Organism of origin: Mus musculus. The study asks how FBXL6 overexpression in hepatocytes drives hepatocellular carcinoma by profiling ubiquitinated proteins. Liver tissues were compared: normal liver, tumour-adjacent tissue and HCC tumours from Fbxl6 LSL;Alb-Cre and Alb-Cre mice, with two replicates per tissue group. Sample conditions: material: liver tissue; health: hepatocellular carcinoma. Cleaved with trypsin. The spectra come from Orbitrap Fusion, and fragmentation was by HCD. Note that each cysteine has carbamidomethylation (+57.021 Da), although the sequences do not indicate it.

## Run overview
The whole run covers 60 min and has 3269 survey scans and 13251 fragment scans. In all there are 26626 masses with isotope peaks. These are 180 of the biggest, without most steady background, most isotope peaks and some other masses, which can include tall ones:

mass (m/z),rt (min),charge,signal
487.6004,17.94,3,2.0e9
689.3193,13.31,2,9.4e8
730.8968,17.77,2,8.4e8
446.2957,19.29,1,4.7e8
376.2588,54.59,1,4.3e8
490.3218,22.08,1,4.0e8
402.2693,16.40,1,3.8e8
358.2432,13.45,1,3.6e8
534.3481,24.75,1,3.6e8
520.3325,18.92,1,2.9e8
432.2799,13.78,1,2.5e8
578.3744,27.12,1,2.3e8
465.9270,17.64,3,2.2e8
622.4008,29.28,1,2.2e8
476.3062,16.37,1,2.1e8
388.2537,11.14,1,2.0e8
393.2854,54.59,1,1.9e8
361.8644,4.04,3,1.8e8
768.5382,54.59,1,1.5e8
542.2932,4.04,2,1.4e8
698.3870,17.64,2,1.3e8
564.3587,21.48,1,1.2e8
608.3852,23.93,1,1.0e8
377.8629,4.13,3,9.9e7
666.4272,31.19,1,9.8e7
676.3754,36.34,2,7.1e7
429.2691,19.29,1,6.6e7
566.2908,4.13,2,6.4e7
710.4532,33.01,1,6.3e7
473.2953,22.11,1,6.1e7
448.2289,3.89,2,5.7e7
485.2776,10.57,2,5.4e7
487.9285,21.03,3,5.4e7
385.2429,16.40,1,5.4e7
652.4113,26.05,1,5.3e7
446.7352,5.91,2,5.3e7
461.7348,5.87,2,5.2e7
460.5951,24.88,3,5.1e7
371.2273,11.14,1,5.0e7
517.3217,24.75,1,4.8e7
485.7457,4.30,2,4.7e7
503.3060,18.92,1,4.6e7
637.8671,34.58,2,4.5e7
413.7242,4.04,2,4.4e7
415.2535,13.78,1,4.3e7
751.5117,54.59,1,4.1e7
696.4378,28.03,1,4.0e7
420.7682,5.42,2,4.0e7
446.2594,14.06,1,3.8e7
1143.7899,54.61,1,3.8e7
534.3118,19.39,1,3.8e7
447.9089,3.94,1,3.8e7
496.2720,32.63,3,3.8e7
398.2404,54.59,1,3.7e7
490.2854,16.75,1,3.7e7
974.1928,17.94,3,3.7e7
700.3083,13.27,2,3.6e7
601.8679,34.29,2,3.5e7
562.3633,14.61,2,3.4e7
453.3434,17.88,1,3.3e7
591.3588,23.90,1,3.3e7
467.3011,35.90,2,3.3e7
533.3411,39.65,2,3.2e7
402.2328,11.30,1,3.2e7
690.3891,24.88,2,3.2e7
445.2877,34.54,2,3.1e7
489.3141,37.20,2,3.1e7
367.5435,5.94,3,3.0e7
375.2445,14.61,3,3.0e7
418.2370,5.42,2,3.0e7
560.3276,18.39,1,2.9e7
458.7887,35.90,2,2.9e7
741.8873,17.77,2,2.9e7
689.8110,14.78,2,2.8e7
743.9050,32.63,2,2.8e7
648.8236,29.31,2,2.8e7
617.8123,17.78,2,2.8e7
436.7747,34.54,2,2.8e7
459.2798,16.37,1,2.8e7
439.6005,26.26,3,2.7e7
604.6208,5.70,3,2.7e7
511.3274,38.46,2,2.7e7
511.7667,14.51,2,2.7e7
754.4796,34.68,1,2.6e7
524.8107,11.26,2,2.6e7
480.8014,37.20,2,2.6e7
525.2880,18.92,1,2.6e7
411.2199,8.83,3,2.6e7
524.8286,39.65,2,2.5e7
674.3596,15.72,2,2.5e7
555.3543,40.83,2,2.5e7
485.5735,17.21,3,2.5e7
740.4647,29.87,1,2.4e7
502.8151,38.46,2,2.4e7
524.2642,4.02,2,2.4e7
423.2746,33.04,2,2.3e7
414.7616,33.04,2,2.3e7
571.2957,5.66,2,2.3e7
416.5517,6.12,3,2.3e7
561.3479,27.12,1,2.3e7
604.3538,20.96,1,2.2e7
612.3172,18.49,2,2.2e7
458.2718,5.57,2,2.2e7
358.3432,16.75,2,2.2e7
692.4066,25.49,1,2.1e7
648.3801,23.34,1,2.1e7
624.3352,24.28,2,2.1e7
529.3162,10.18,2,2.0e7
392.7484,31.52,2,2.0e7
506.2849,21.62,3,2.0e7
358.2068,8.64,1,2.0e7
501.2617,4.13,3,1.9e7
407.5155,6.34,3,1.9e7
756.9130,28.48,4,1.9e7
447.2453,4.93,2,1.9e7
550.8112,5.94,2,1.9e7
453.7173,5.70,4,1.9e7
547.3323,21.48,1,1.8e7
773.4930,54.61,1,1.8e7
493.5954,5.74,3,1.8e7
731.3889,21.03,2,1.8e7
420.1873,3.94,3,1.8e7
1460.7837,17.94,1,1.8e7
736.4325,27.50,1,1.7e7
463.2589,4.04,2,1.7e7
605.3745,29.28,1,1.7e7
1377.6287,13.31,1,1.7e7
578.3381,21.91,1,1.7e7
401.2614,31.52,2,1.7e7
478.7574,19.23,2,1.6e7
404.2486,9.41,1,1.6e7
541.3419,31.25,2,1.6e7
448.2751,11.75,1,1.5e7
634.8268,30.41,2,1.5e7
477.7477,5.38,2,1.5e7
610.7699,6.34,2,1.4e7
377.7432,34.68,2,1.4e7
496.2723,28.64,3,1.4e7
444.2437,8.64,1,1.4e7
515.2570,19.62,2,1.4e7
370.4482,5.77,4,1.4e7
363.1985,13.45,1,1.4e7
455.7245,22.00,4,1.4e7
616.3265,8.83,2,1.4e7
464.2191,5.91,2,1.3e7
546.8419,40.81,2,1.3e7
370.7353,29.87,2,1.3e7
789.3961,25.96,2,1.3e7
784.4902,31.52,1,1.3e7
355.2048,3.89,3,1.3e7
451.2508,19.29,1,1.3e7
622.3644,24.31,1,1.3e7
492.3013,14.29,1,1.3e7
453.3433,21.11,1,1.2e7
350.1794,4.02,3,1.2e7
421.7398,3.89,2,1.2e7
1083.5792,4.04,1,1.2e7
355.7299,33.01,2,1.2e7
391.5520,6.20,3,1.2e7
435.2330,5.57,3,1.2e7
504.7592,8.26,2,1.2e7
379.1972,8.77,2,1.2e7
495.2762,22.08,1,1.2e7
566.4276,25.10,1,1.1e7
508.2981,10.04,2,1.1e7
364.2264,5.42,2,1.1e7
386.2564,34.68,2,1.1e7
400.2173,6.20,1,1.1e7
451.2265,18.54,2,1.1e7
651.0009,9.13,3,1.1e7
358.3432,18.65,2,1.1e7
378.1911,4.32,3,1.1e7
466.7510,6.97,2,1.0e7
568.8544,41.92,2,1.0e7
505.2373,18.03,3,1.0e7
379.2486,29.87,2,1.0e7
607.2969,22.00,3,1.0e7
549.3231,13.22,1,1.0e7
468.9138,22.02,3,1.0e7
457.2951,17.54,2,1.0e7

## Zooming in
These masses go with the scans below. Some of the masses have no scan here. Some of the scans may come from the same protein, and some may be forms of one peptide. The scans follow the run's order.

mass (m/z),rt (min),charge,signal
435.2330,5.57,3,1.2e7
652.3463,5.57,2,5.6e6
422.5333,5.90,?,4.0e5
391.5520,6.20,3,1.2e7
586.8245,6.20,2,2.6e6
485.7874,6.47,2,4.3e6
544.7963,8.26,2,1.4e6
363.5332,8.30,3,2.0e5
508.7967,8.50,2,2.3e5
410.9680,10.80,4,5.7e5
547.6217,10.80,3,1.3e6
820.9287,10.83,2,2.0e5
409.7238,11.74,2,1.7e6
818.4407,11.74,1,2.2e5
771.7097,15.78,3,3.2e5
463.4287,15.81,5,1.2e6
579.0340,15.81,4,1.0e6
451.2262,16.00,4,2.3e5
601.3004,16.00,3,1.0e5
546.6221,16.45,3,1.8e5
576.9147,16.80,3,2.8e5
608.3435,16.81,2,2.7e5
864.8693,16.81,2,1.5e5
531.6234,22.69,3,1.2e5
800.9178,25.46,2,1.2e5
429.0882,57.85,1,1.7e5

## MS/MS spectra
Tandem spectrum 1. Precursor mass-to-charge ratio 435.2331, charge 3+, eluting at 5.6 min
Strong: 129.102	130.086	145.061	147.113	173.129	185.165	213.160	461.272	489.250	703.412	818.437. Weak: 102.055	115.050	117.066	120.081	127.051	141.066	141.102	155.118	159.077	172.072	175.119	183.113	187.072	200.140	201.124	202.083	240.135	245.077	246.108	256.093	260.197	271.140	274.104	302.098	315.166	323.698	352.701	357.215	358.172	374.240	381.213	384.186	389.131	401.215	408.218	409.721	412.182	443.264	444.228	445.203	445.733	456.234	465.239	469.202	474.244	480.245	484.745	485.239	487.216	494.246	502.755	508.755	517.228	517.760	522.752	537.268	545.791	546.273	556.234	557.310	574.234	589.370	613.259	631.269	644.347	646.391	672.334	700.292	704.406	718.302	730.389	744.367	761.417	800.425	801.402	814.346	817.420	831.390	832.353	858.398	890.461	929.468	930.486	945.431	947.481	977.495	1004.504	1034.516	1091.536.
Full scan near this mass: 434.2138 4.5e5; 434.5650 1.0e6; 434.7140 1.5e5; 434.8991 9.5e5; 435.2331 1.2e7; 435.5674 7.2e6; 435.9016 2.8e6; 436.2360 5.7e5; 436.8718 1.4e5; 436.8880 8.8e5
Call: VLSGEDK(+114.04)SNIK (near certain)
Peaks accounted for: 185.165: a(2); 461.272: y(4); 173.129: int(LS-CO); 147.113: y(1); 818.437: y(6); 129.102: y(1)-H2O; 145.061: int(SG); 703.412: y(5); 213.160: b(2); 130.086: y(1)-NH3; 374.240: y(3); 1004.504: y(8); 260.197: y(2); 474.244: y(7)^2; 546.273: y(9)^2; 187.072: int(GE); 947.481: y(7); 274.104: int(SGE); 201.124: int(LS); 117.066: int(SG-CO); 465.239: y(7)-H2O^2; 102.055: imm. E; 1091.536: y(9); 202.083: int(SN); 389.131: int(SGED); 502.755: y(8)^2; 159.077: int(GE-CO); 537.268: y(9)-H2O^2; 302.098: int(GED); 357.215: b(4); 358.172: int(DK(+114.04)); 409.721: y(6)^2; 929.468: y(7)-H2O; 494.246: y(8)-NH3^2; 256.093: int(SGE-H2O); 443.264: y(4)-H2O; 183.113: int(LS-H2O); 315.166: int(SNI); 487.216: int(EDK(+114.04)); 245.077: int(ED); 469.202: int(EDK(+114.04)-H2O); 800.425: y(6)-H2O; 522.752: b(9)^2; 127.051: int(SG-H2O); 445.203: int(DK(+114.04)S)

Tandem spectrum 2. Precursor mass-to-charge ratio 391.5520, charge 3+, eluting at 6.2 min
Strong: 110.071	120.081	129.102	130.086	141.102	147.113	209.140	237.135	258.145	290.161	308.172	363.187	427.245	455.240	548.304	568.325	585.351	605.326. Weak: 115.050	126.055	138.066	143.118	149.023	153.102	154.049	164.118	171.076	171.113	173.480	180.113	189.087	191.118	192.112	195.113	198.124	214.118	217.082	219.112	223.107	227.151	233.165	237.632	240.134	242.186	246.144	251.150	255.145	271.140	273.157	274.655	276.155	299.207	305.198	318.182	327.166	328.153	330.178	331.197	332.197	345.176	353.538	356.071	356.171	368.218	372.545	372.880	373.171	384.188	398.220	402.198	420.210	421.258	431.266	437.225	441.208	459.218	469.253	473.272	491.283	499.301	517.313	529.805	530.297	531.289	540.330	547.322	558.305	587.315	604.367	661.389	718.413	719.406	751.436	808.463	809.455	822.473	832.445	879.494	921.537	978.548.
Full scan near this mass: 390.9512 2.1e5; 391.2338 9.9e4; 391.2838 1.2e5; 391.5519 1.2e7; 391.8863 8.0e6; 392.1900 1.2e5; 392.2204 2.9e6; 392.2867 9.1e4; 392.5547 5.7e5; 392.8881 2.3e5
Call: HVAFLK(+114.04)SEK (near certain)
Peaks accounted for: 209.140: a(2); 237.135: b(2); 455.240: b(4); 110.071: imm. H; 363.187: y(3); 308.172: b(3); 290.161: b(3)-H2O; 120.081: imm. F; 129.102: y(1)-H2O; 147.113: y(1); 605.326: y(4); 427.245: a(4); 130.086: y(1)-NH3; 568.325: b(5); 258.145: y(2)-H2O; 276.155: y(2); 540.330: a(5); 189.087: int(SE-CO); 318.182: int(VAF); 217.082: int(SE); 345.176: y(3)-H2O; 219.112: int(AF); 459.218: int(K(+114.04)SE); 191.118: int(AF-CO); 718.413: y(5); 587.315: y(4)-H2O; 171.113: int(VA); 332.197: int(AFL); 330.178: int(K(+114.04)S); 441.208: int(K(+114.04)SE-H2O); 143.118: int(VA-CO); 437.225: b(4)-H2O; 431.266: int(VAFL)

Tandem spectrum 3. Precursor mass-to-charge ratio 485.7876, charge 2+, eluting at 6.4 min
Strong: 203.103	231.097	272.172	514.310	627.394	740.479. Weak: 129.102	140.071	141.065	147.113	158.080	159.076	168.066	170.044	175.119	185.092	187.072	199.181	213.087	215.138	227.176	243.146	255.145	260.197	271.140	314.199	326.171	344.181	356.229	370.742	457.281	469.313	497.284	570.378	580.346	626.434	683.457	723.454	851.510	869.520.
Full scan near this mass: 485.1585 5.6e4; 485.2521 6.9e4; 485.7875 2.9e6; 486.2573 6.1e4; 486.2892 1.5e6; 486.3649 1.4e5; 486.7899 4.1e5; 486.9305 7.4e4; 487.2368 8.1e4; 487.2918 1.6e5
Call: TELLK(+114.04)PR (near certain)
Peaks accounted for: 740.479: y(5); 627.394: y(4); 231.097: b(2); 203.103: a(2); 514.310: y(3); 272.172: y(2); 344.181: b(3); 869.520: y(6); 469.313: int(LLK(+114.04)); 175.119: y(1); 199.181: int(LL-CO); 255.145: y(2)-NH3; 227.176: int(LL); 497.284: y(3)-NH3; 314.199: y(4)^2; 213.087: b(2)-H2O; 851.510: y(6)-H2O; 356.229: int(LK(+114.04)); 370.742: y(5)^2; 326.171: b(3)-H2O; 723.454: y(5)-NH3

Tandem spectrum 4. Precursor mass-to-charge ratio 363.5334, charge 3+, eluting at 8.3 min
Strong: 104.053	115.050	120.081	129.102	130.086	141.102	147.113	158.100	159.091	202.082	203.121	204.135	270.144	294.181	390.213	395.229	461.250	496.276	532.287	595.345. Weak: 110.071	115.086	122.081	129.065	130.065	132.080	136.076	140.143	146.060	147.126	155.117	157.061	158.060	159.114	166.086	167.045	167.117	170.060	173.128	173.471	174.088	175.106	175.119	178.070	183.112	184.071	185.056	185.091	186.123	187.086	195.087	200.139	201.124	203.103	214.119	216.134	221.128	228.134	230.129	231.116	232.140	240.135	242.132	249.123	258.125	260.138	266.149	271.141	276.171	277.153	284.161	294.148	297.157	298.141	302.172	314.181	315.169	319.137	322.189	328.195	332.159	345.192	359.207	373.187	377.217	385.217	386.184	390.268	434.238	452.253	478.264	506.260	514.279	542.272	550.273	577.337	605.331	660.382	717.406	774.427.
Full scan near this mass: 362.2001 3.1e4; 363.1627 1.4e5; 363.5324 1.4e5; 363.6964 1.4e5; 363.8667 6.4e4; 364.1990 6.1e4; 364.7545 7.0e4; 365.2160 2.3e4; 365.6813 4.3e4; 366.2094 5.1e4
Call: SNIK(+114.04)AAWGK (near certain)
Peaks accounted for: 129.102: y(1)-H2O; 147.113: y(1); 204.135: y(2); 202.082: b(2); 532.287: y(5); 159.091: imm. W; 390.213: y(3); 130.086: y(1)-NH3; 461.250: y(4); 185.056: b(2)-NH3; 174.088: a(2); 186.123: y(2)-H2O; 373.187: y(3)-NH3; 385.217: int(K(+114.04)AA); 298.141: b(3)-NH3; 386.184: int(AAWG); 774.427: y(6); 297.157: b(3)-H2O; 315.169: b(3); 184.071: b(2)-H2O

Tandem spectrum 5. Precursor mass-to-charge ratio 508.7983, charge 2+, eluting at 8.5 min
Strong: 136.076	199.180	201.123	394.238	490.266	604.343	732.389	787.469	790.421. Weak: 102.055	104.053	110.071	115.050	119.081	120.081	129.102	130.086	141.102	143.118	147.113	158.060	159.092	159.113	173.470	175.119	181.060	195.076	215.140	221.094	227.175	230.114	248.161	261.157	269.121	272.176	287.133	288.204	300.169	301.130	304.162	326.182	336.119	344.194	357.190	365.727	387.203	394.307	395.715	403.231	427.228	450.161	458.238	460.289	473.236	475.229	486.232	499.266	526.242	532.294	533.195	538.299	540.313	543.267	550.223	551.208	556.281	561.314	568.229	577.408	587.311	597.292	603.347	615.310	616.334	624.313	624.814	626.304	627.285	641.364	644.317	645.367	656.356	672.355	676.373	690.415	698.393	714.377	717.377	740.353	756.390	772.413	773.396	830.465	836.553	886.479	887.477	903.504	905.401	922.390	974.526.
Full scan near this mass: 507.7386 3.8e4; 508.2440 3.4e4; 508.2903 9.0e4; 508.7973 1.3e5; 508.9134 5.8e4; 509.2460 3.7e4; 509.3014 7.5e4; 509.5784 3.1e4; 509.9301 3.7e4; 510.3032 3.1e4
Call: IIWNK(+114.04)TK (very likely)
Peaks accounted for: 790.421: y(5); 199.180: a(2); 604.343: y(4); 903.504: y(6); 159.092: imm. W; 227.175: b(2); 543.267: int(WNK(+114.04)); 773.396: y(5)-NH3; 129.102: y(1)-H2O; 147.113: y(1); 248.161: y(2); 587.311: y(4)-NH3; 644.317: int(WNK(+114.04)T); 130.086: y(1)-NH3; 344.194: int(K(+114.04)T); 772.413: y(5)-H2O; 301.130: int(WN); 458.238: int(NK(+114.04)T); 387.203: y(5)-NH3^2; 300.169: int(IW); 272.176: int(IW-CO); 886.479: y(6)-NH3; 326.182: int(K(+114.04)T-H2O); 395.715: y(5)^2; 357.190: int(NK(+114.04)); 656.356: int(IWNK(+114.04)); 427.228: b(6)-NH3^2

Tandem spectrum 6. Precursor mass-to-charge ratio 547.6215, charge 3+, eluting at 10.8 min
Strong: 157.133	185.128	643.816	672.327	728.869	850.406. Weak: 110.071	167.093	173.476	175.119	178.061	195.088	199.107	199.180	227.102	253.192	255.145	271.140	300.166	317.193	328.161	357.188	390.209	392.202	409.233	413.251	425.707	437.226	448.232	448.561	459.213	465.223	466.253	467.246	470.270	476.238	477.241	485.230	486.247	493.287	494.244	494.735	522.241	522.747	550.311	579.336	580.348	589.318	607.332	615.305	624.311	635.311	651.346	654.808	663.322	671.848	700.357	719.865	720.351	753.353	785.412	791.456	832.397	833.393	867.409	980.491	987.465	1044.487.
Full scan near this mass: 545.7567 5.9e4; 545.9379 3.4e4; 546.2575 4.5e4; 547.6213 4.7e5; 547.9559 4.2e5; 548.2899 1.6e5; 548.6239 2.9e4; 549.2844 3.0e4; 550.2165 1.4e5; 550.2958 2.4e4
Call: ALIGK(+114.04)GHPEFSTNR (near certain)
Peaks accounted for: 850.406: y(7); 672.327: y(11)^2; 728.869: y(12)^2; 157.133: a(2); 185.128: b(2); 643.816: y(10)^2; 494.244: int(GK(+114.04)GH); 1044.487: y(9); 624.311: y(5); 753.353: y(6); 425.707: y(7)^2; 987.465: y(8); 477.241: y(4); 195.088: int(GH); 720.351: y(12)-NH3^2; 522.747: y(9)^2; 413.251: int(IGK(+114.04)); 486.247: y(12)^3; 175.119: y(1); 437.226: int(K(+114.04)GH); 719.865: y(12)-H2O^2; 300.166: int(GK(+114.04)); 663.322: y(11)-H2O^2; 785.412: y(13)^2; 227.102: int(PE); 485.230: y(8)-H2O^2; 832.397: y(7)-H2O; 390.209: y(3); 110.071: imm. H; 470.270: int(IGK(+114.04)G); 167.093: int(GH-CO); 580.348: b(5)-NH3; 199.107: int(PE-CO); 357.188: int(GK(+114.04)G); 791.456: b(7)

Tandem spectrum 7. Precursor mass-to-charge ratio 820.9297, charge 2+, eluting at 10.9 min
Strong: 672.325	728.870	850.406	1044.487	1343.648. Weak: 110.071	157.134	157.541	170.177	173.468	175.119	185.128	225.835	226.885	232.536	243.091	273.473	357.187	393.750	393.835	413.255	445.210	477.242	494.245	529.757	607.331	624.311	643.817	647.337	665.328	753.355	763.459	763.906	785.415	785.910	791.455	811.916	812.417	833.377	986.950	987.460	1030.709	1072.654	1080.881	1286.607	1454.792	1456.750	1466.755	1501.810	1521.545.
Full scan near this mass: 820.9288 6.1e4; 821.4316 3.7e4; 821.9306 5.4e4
The same neutral mass as scan 6, at another charge and at about the same time. Recurring here: that scan's y(6), y(7), y(8), y(9), y(10)^2, y(11)^2, y(12)^2 and y(13)^2.
Call: ALIGK(+114.04)GHPEFSTNR (near certain)
Peaks accounted for: 850.406: y(7); 1044.487: y(9); 672.325: y(11)^2; 1343.648: y(11); 728.870: y(12)^2; 791.455: b(7); 987.460: y(8); 494.245: y(8)^2; 624.311: y(5); 763.459: a(7); 477.242: y(4); 185.128: b(2); 643.817: y(10)^2; 812.417: precursor-NH3^2; 175.119: y(1); 157.134: a(2); 811.916: precursor-H2O^2; 1286.607: y(10); 1456.750: y(12); 753.355: y(6); 785.910: y(13)^2 M+1; 833.377: y(7)-NH3; 785.415: y(13)^2; 1466.755: b(13); 357.187: int(GK(+114.04)G); 110.071: imm. H

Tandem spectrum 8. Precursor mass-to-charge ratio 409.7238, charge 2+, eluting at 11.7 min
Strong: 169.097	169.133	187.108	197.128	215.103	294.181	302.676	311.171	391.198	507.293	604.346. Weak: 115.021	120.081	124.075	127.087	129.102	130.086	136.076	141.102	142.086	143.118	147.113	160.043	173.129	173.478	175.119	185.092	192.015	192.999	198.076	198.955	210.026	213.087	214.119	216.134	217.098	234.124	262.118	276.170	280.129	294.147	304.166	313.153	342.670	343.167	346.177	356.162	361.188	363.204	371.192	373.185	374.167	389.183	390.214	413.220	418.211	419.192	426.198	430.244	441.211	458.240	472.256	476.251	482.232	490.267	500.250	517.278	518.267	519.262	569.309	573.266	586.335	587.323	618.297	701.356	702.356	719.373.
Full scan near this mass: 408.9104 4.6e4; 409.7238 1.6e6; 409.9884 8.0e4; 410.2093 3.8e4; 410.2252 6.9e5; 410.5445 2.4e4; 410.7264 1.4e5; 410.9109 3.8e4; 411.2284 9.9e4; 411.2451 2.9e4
Call: VDPVNFK (very likely)
Peaks accounted for: 604.346: y(5); 311.171: int(PVN); 187.108: a(2); 507.293: y(4); 302.676: y(5)^2; 215.103: b(2); 169.133: int(PV-CO); 294.181: y(2); 197.128: int(PV); 391.198: y(3)-NH3; 234.124: int(NF-CO); 147.113: y(1); 129.102: y(1)-H2O; 458.240: int(PVNF); 719.373: y(6); 120.081: imm. F; 214.119: int(VN); 262.118: int(NF); 587.323: y(5)-NH3; 130.086: y(1)-NH3; 426.198: int(DPVN); 490.267: y(4)-NH3; 361.188: int(VNF); 213.087: int(DP); 276.170: y(2)-H2O; 185.092: int(DP-CO); 294.147: b(3)-H2O; 701.356: y(6)-H2O; 390.214: y(3)-H2O

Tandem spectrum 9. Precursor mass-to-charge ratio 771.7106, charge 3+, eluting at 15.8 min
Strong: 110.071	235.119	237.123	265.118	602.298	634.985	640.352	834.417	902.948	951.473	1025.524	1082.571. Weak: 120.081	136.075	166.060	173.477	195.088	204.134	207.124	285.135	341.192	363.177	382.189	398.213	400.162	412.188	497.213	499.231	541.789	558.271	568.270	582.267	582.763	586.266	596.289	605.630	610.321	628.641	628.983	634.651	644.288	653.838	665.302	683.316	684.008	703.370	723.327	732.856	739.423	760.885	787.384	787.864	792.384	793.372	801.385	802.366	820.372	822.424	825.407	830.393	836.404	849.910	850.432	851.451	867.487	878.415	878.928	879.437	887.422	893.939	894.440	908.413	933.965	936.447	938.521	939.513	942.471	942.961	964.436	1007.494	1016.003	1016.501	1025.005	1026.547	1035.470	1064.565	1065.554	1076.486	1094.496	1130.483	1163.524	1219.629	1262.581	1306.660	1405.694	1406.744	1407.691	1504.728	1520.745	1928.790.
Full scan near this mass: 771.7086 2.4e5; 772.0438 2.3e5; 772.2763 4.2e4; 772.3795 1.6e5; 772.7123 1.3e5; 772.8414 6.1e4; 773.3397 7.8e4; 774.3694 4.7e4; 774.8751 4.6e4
Call: TYFPHFDVSHGSAQVK(+114.04)GHGK (near certain)
Peaks accounted for: 237.123: a(2); 951.473: y(17)^2; 265.118: b(2); 1082.571: y(10); 834.417: y(15)^2; 235.119: int(PH); 902.948: y(16)^2; 634.985: y(17)^3 M+1; 110.071: imm. H; 640.352: y(5); 120.081: imm. F; 634.651: y(17)^3; 398.213: y(4); 942.961: y(17)-NH3^2; 739.423: y(6); 1025.005: y(18)^2; 938.521: y(8); 942.471: y(17)-H2O^2; 1306.660: y(12); 894.440: y(16)-NH3^2; 497.213: int(PHFD); 760.885: y(14)^2; 1219.629: y(11); 204.134: y(2); 341.192: y(3); 610.321: y(11)^2; 825.407: y(15)-H2O^2; 382.189: int(FPH); 207.124: int(PH-CO); 867.487: y(7); 136.075: imm. Y; 195.088: int(HG); 1016.501: y(18)-NH3^2; 683.316: int(PHFDVS); 703.370: y(13)^2; 412.188: b(3); 1064.565: y(10)-H2O; 893.939: y(16)-H2O^2; 1094.496: b(9); 400.162: int(HFD); 499.231: int(HFDV); 1065.554: y(10)-NH3; 653.838: y(12)^2; 1076.486: b(9)-H2O; 787.864: b(14)^2; 1016.003: y(18)-H2O^2; 285.135: int(HF); 793.372: b(6); 1520.745: y(14); 541.789: y(10)^2

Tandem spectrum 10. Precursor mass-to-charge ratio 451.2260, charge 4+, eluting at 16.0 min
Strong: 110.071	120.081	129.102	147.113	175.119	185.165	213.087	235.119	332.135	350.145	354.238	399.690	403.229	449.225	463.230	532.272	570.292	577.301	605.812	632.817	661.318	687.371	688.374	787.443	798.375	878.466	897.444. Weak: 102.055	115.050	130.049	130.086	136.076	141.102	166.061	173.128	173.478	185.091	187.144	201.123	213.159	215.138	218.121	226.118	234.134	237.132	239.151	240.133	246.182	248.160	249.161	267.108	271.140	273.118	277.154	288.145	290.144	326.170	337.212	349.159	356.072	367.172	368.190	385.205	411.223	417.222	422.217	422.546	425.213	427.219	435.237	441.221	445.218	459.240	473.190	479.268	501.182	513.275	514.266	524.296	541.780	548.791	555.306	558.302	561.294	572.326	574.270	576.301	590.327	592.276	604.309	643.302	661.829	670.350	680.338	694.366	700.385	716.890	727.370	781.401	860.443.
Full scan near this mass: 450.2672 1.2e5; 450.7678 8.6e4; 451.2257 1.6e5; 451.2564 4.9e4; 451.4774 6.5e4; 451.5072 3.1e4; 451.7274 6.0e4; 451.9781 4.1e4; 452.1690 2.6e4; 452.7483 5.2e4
Call: HPDIEAK(+114.04)VHEEIDR (near certain)
Peaks accounted for: 798.375: y(6); 661.318: y(5); 332.135: b(3)-H2O; 110.071: imm. H; 463.230: b(4); 897.444: y(7); 350.145: b(3); 399.690: y(6)^2; 175.119: y(1); 235.119: b(2); 605.812: y(9)^2; 532.272: y(4); 403.229: y(3); 449.225: y(7)^2; 570.292: y(8)^2; 213.087: int(PD); 592.276: b(5); 102.055: imm. E; 445.218: b(4)-H2O; 290.144: y(2); 435.237: a(4); 643.302: y(5)-H2O; 185.091: int(PD-CO); 237.132: int(VH); 514.266: y(4)-H2O; 326.170: int(PDI); 267.108: int(HE); 273.118: y(2)-NH3; 561.294: y(8)-H2O^2

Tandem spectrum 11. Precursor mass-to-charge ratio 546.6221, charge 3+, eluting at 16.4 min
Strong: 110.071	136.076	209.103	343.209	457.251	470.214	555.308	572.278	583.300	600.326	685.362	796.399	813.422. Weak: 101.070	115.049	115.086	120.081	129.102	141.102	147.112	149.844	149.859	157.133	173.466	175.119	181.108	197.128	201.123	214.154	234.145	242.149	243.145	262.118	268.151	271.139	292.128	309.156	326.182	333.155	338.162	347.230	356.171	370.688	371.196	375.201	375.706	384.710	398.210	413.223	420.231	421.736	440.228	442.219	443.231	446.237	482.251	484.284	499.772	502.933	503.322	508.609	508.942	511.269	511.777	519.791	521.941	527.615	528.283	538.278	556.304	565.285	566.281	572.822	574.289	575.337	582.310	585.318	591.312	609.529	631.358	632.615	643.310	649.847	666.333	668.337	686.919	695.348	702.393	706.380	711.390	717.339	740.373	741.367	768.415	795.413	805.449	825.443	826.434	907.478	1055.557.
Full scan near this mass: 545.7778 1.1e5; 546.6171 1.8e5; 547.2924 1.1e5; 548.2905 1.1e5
Call: HAFNLK(+114.04)QLDNPAR (near certain)
Peaks accounted for: 813.422: y(7); 685.362: y(6); 572.278: y(5); 457.251: y(4); 583.300: b(5); 209.103: b(2); 110.071: imm. H; 343.209: y(3); 796.399: y(7)-NH3; 470.214: b(4); 555.308: a(5); 175.119: y(1); 120.081: imm. F; 825.443: b(6); 356.171: b(3); 338.162: b(3)-H2O; 326.182: y(3)-NH3; 181.108: a(2); 795.413: y(7)-H2O; 1055.557: y(8); 398.210: y(7)-H2O^2; 440.228: y(4)-NH3; 413.223: b(6)^2; 565.285: b(5)-H2O; 706.380: y(11)-H2O^2; 528.283: y(8)^2; 442.219: a(4); 262.118: int(FN); 446.237: int(AFNL); 101.070: imm. Q; 333.155: int(AFN); 214.154: int(QL-CO); 591.312: b(9)^2; 375.201: int(FNL); 242.149: int(QL); 668.337: y(6)-NH3

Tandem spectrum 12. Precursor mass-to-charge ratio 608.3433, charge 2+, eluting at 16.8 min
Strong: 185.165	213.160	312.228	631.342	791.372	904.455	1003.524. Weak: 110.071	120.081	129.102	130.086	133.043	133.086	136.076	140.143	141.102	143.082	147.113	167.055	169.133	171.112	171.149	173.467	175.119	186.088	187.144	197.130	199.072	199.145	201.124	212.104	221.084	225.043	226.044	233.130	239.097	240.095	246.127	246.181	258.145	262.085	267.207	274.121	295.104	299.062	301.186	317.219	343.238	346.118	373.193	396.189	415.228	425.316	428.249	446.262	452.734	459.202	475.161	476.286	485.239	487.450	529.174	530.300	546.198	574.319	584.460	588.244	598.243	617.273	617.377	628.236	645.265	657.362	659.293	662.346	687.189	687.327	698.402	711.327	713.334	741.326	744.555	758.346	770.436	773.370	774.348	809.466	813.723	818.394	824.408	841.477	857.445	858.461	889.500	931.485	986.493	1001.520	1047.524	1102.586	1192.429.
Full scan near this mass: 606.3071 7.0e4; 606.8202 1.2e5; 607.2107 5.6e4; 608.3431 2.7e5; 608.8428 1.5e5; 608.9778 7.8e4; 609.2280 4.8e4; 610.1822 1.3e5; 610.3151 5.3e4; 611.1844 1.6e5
Call: IVVLCGQEAVK (near certain)
Peaks accounted for: 213.160: b(2); 185.165: a(2); 1003.524: y(9); 791.372: y(7); 904.455: y(8); 631.342: y(6); 312.228: b(3); 133.043: imm. C(cam); 129.102: y(1)-H2O; 1102.586: y(10); 147.113: y(1); 446.262: y(4); 346.118: int(CGQ); 774.348: y(7)-NH3; 199.145: int(VV); 317.219: y(3); 171.149: int(VV-CO); 130.086: y(1)-NH3; 274.121: int(LC); 459.202: int(LCGQ); 246.181: y(2); 373.193: int(VLC); 452.734: y(8)^2; 475.161: int(CGQE); 986.493: y(9)-NH3; 396.189: y(7)^2; 428.249: y(4)-H2O; 186.088: int(GQ); 574.319: y(5); 171.112: int(AV); 425.316: b(4); 246.127: int(LC-CO)

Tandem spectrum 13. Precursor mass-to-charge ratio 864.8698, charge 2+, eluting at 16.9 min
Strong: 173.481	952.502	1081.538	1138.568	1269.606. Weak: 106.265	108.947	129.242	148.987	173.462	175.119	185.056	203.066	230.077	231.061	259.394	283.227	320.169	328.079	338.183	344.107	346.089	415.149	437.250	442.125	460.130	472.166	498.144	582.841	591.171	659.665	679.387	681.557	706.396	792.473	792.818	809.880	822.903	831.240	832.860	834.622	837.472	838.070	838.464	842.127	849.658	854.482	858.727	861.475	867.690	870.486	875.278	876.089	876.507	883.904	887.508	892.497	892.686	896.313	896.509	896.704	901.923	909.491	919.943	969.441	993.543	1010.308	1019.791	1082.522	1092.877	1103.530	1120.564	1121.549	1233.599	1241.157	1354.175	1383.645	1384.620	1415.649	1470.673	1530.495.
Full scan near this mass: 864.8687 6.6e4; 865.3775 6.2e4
Call: DDDNMGECLK(+114.04)VYR (near certain)
Peaks accounted for: 1138.568: y(8); 952.502: y(6); 1081.538: y(7); 1269.606: y(9); 437.250: y(3); 679.387: y(4); 231.061: b(2); 175.119: y(1); 338.183: y(2); 460.130: b(4); 346.089: b(3); 1120.564: y(8)-H2O; 792.473: y(5); 1121.549: y(8)-NH3; 591.171: b(5); 442.125: b(4)-H2O; 230.077: int(DN); 1383.645: y(10); 328.079: b(3)-H2O; 203.066: a(2); 320.169: y(2)-H2O

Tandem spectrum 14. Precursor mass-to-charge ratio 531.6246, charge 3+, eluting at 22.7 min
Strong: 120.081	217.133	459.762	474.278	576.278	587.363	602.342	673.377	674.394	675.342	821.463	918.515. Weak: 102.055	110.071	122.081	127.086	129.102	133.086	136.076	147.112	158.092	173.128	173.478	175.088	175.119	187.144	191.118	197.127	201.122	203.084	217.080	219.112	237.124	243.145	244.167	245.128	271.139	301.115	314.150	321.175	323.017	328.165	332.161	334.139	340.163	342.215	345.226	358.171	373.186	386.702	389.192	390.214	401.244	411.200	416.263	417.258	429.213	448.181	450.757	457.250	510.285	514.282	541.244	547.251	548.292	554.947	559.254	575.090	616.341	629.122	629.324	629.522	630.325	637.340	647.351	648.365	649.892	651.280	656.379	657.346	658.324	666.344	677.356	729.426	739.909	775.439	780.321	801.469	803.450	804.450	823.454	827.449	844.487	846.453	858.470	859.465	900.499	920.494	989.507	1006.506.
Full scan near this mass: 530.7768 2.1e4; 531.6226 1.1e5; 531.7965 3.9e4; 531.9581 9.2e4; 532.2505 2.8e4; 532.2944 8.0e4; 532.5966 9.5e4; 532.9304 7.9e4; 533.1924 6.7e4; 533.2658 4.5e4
Call: KNDAFVPFSIGK(+114.04)R (near certain)
Peaks accounted for: 674.394: y(5); 675.342: b(6); 918.515: y(7); 821.463: y(6); 474.278: y(3); 576.278: b(5); 459.762: y(7)^2; 587.363: y(4); 120.081: imm. F; 217.133: int(PF-CO); 647.351: a(6); 191.118: int(AF-CO); 175.119: y(1); 245.128: int(PF); 417.258: y(2); 173.128: int(SI-CO); 314.150: int(PFS-H2O); 658.324: b(6)-NH3; 301.115: int(NDA); 332.161: int(PFS); 219.112: int(AF); 457.250: y(3)-NH3; 559.254: b(5)-NH3; 450.757: y(7)-H2O^2; 429.213: b(4); 448.181: int(NDAF); 386.702: b(7)^2; 900.499: y(7)-H2O; 1006.506: b(9); 358.171: b(3); 803.450: y(6)-H2O; 334.139: int(DAF); 243.145: b(2); 201.122: int(SI); 340.163: b(3)-H2O; 656.379: y(5)-H2O; 411.200: b(4)-H2O; 158.092: y(1)-NH3; 197.127: int(VP)

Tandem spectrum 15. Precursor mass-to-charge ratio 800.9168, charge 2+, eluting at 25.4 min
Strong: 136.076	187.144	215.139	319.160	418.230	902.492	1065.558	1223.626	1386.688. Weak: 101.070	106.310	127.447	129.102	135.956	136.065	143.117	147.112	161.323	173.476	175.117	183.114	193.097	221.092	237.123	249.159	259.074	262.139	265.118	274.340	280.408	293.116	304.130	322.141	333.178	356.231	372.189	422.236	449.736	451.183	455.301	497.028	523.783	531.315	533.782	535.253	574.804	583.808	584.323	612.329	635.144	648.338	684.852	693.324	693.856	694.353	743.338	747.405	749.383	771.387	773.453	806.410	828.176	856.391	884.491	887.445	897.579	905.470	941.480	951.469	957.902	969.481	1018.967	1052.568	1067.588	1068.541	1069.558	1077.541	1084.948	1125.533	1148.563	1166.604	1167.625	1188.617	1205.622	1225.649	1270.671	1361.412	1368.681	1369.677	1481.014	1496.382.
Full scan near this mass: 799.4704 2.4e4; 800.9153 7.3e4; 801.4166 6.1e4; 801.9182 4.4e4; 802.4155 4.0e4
Call: TLYGTYEK(+114.04)IVGDK (near certain)
Peaks accounted for: 187.144: a(2); 1223.626: y(10); 215.139: b(2); 136.076: imm. Y; 1065.558: y(8); 1386.688: y(11); 319.160: y(3); 902.492: y(7); 418.230: y(4); 1166.604: y(9); 531.315: y(5); 773.453: y(6); 147.112: y(1); 304.130: int(YGT-H2O); 322.141: int(YGT); 694.353: y(11)^2 M+1; 693.856: y(11)^2; 129.102: y(1)-H2O; 1205.622: y(10)-H2O; 221.092: int(YG); 262.139: y(2); 237.123: int(TY-CO); 455.301: int(K(+114.04)IV); 648.338: int(YEK(+114.04)I); 356.231: int(K(+114.04)I); 583.808: y(9)^2; 574.804: y(9)-H2O^2; 372.189: int(EK(+114.04)); 1369.677: y(11)-NH3; 535.253: int(YEK(+114.04)); 1368.681: y(11)-H2O; 265.118: int(TY); 884.491: y(7)-H2O; 193.097: int(YG-CO); 451.183: int(GTYE)

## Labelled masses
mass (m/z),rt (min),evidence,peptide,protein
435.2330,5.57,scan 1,VLSGEDK(+114.04)SNIK,Hba (or a close relative)
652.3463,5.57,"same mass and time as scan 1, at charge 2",VLSGEDK(+114.04)SNIK,Hba (or a close relative)
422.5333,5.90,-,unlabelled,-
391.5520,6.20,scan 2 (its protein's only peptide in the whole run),HVAFLK(+114.04)SEK,Acy3 (rests on one peptide)
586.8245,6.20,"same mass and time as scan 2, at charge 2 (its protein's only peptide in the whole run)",HVAFLK(+114.04)SEK,Acy3 (rests on one peptide)
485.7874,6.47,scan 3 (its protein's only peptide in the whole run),TELLK(+114.04)PR,Cdo1 (rests on one peptide)
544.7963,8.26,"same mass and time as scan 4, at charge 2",SNIK(+114.04)AAWGK,Hba (or a close relative)
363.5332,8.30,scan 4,SNIK(+114.04)AAWGK,Hba (or a close relative)
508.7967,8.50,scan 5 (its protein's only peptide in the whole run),IIWNK(+114.04)TK,Ubfd1 (rests on one peptide)
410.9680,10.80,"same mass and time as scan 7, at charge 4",ALIGK(+114.04)GHPEFSTNR,Usp5
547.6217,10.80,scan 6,ALIGK(+114.04)GHPEFSTNR,Usp5
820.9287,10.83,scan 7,ALIGK(+114.04)GHPEFSTNR,Usp5
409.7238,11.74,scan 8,VDPVNFK,Hba (or a close relative)
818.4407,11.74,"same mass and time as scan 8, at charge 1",VDPVNFK,Hba (or a close relative)
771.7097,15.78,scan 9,TYFPHFDVSHGSAQVK(+114.04)GHGK,Hba (or a close relative)
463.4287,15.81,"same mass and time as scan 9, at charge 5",TYFPHFDVSHGSAQVK(+114.04)GHGK,Hba (or a close relative)
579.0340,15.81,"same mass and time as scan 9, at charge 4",TYFPHFDVSHGSAQVK(+114.04)GHGK,Hba (or a close relative)
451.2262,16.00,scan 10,HPDIEAK(+114.04)VHEEIDR,Cyp2a5
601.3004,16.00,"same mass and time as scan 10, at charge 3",HPDIEAK(+114.04)VHEEIDR,Cyp2a5
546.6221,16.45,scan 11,HAFNLK(+114.04)QLDNPAR,Usp5
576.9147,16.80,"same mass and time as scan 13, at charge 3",DDDNMGECLK(+114.04)VYR,Irgm1
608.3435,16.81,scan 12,IVVLCGQEAVK,Cyp2a5
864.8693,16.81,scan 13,DDDNMGECLK(+114.04)VYR,Irgm1
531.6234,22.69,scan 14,KNDAFVPFSIGK(+114.04)R,Cyp2a5
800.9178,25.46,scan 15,TLYGTYEK(+114.04)IVGDK,Irgm1
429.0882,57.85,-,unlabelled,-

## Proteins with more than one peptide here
- Scans 1, 4, 8 and 9: 4 peptides of Hemoglobin subunit alpha (Hba, P01942). These scans cover residues 2-17, 42-61 and 94-100 of its 142 residues. 1 of the peptides could also come from a close relative.
- Scans 6, 7 and 11: 2 peptides of Ubiquitin carboxyl-terminal hydrolase 5 (Usp5, P56399). These scans cover residues 179-191 and 419-432 of its 858 residues.
- Scans 10, 12 and 14: 3 peptides of Cytochrome P450 2A5 (Cyp2a5, P20852). These scans cover residues 78-88, 320-333 and 425-437 of its 494 residues.
- Scans 13 and 15: 2 peptides of Immunity-related GTPase family M protein 1 (Irgm1, Q60766). These scans cover residues 263-275 and 296-308 of its 409 residues.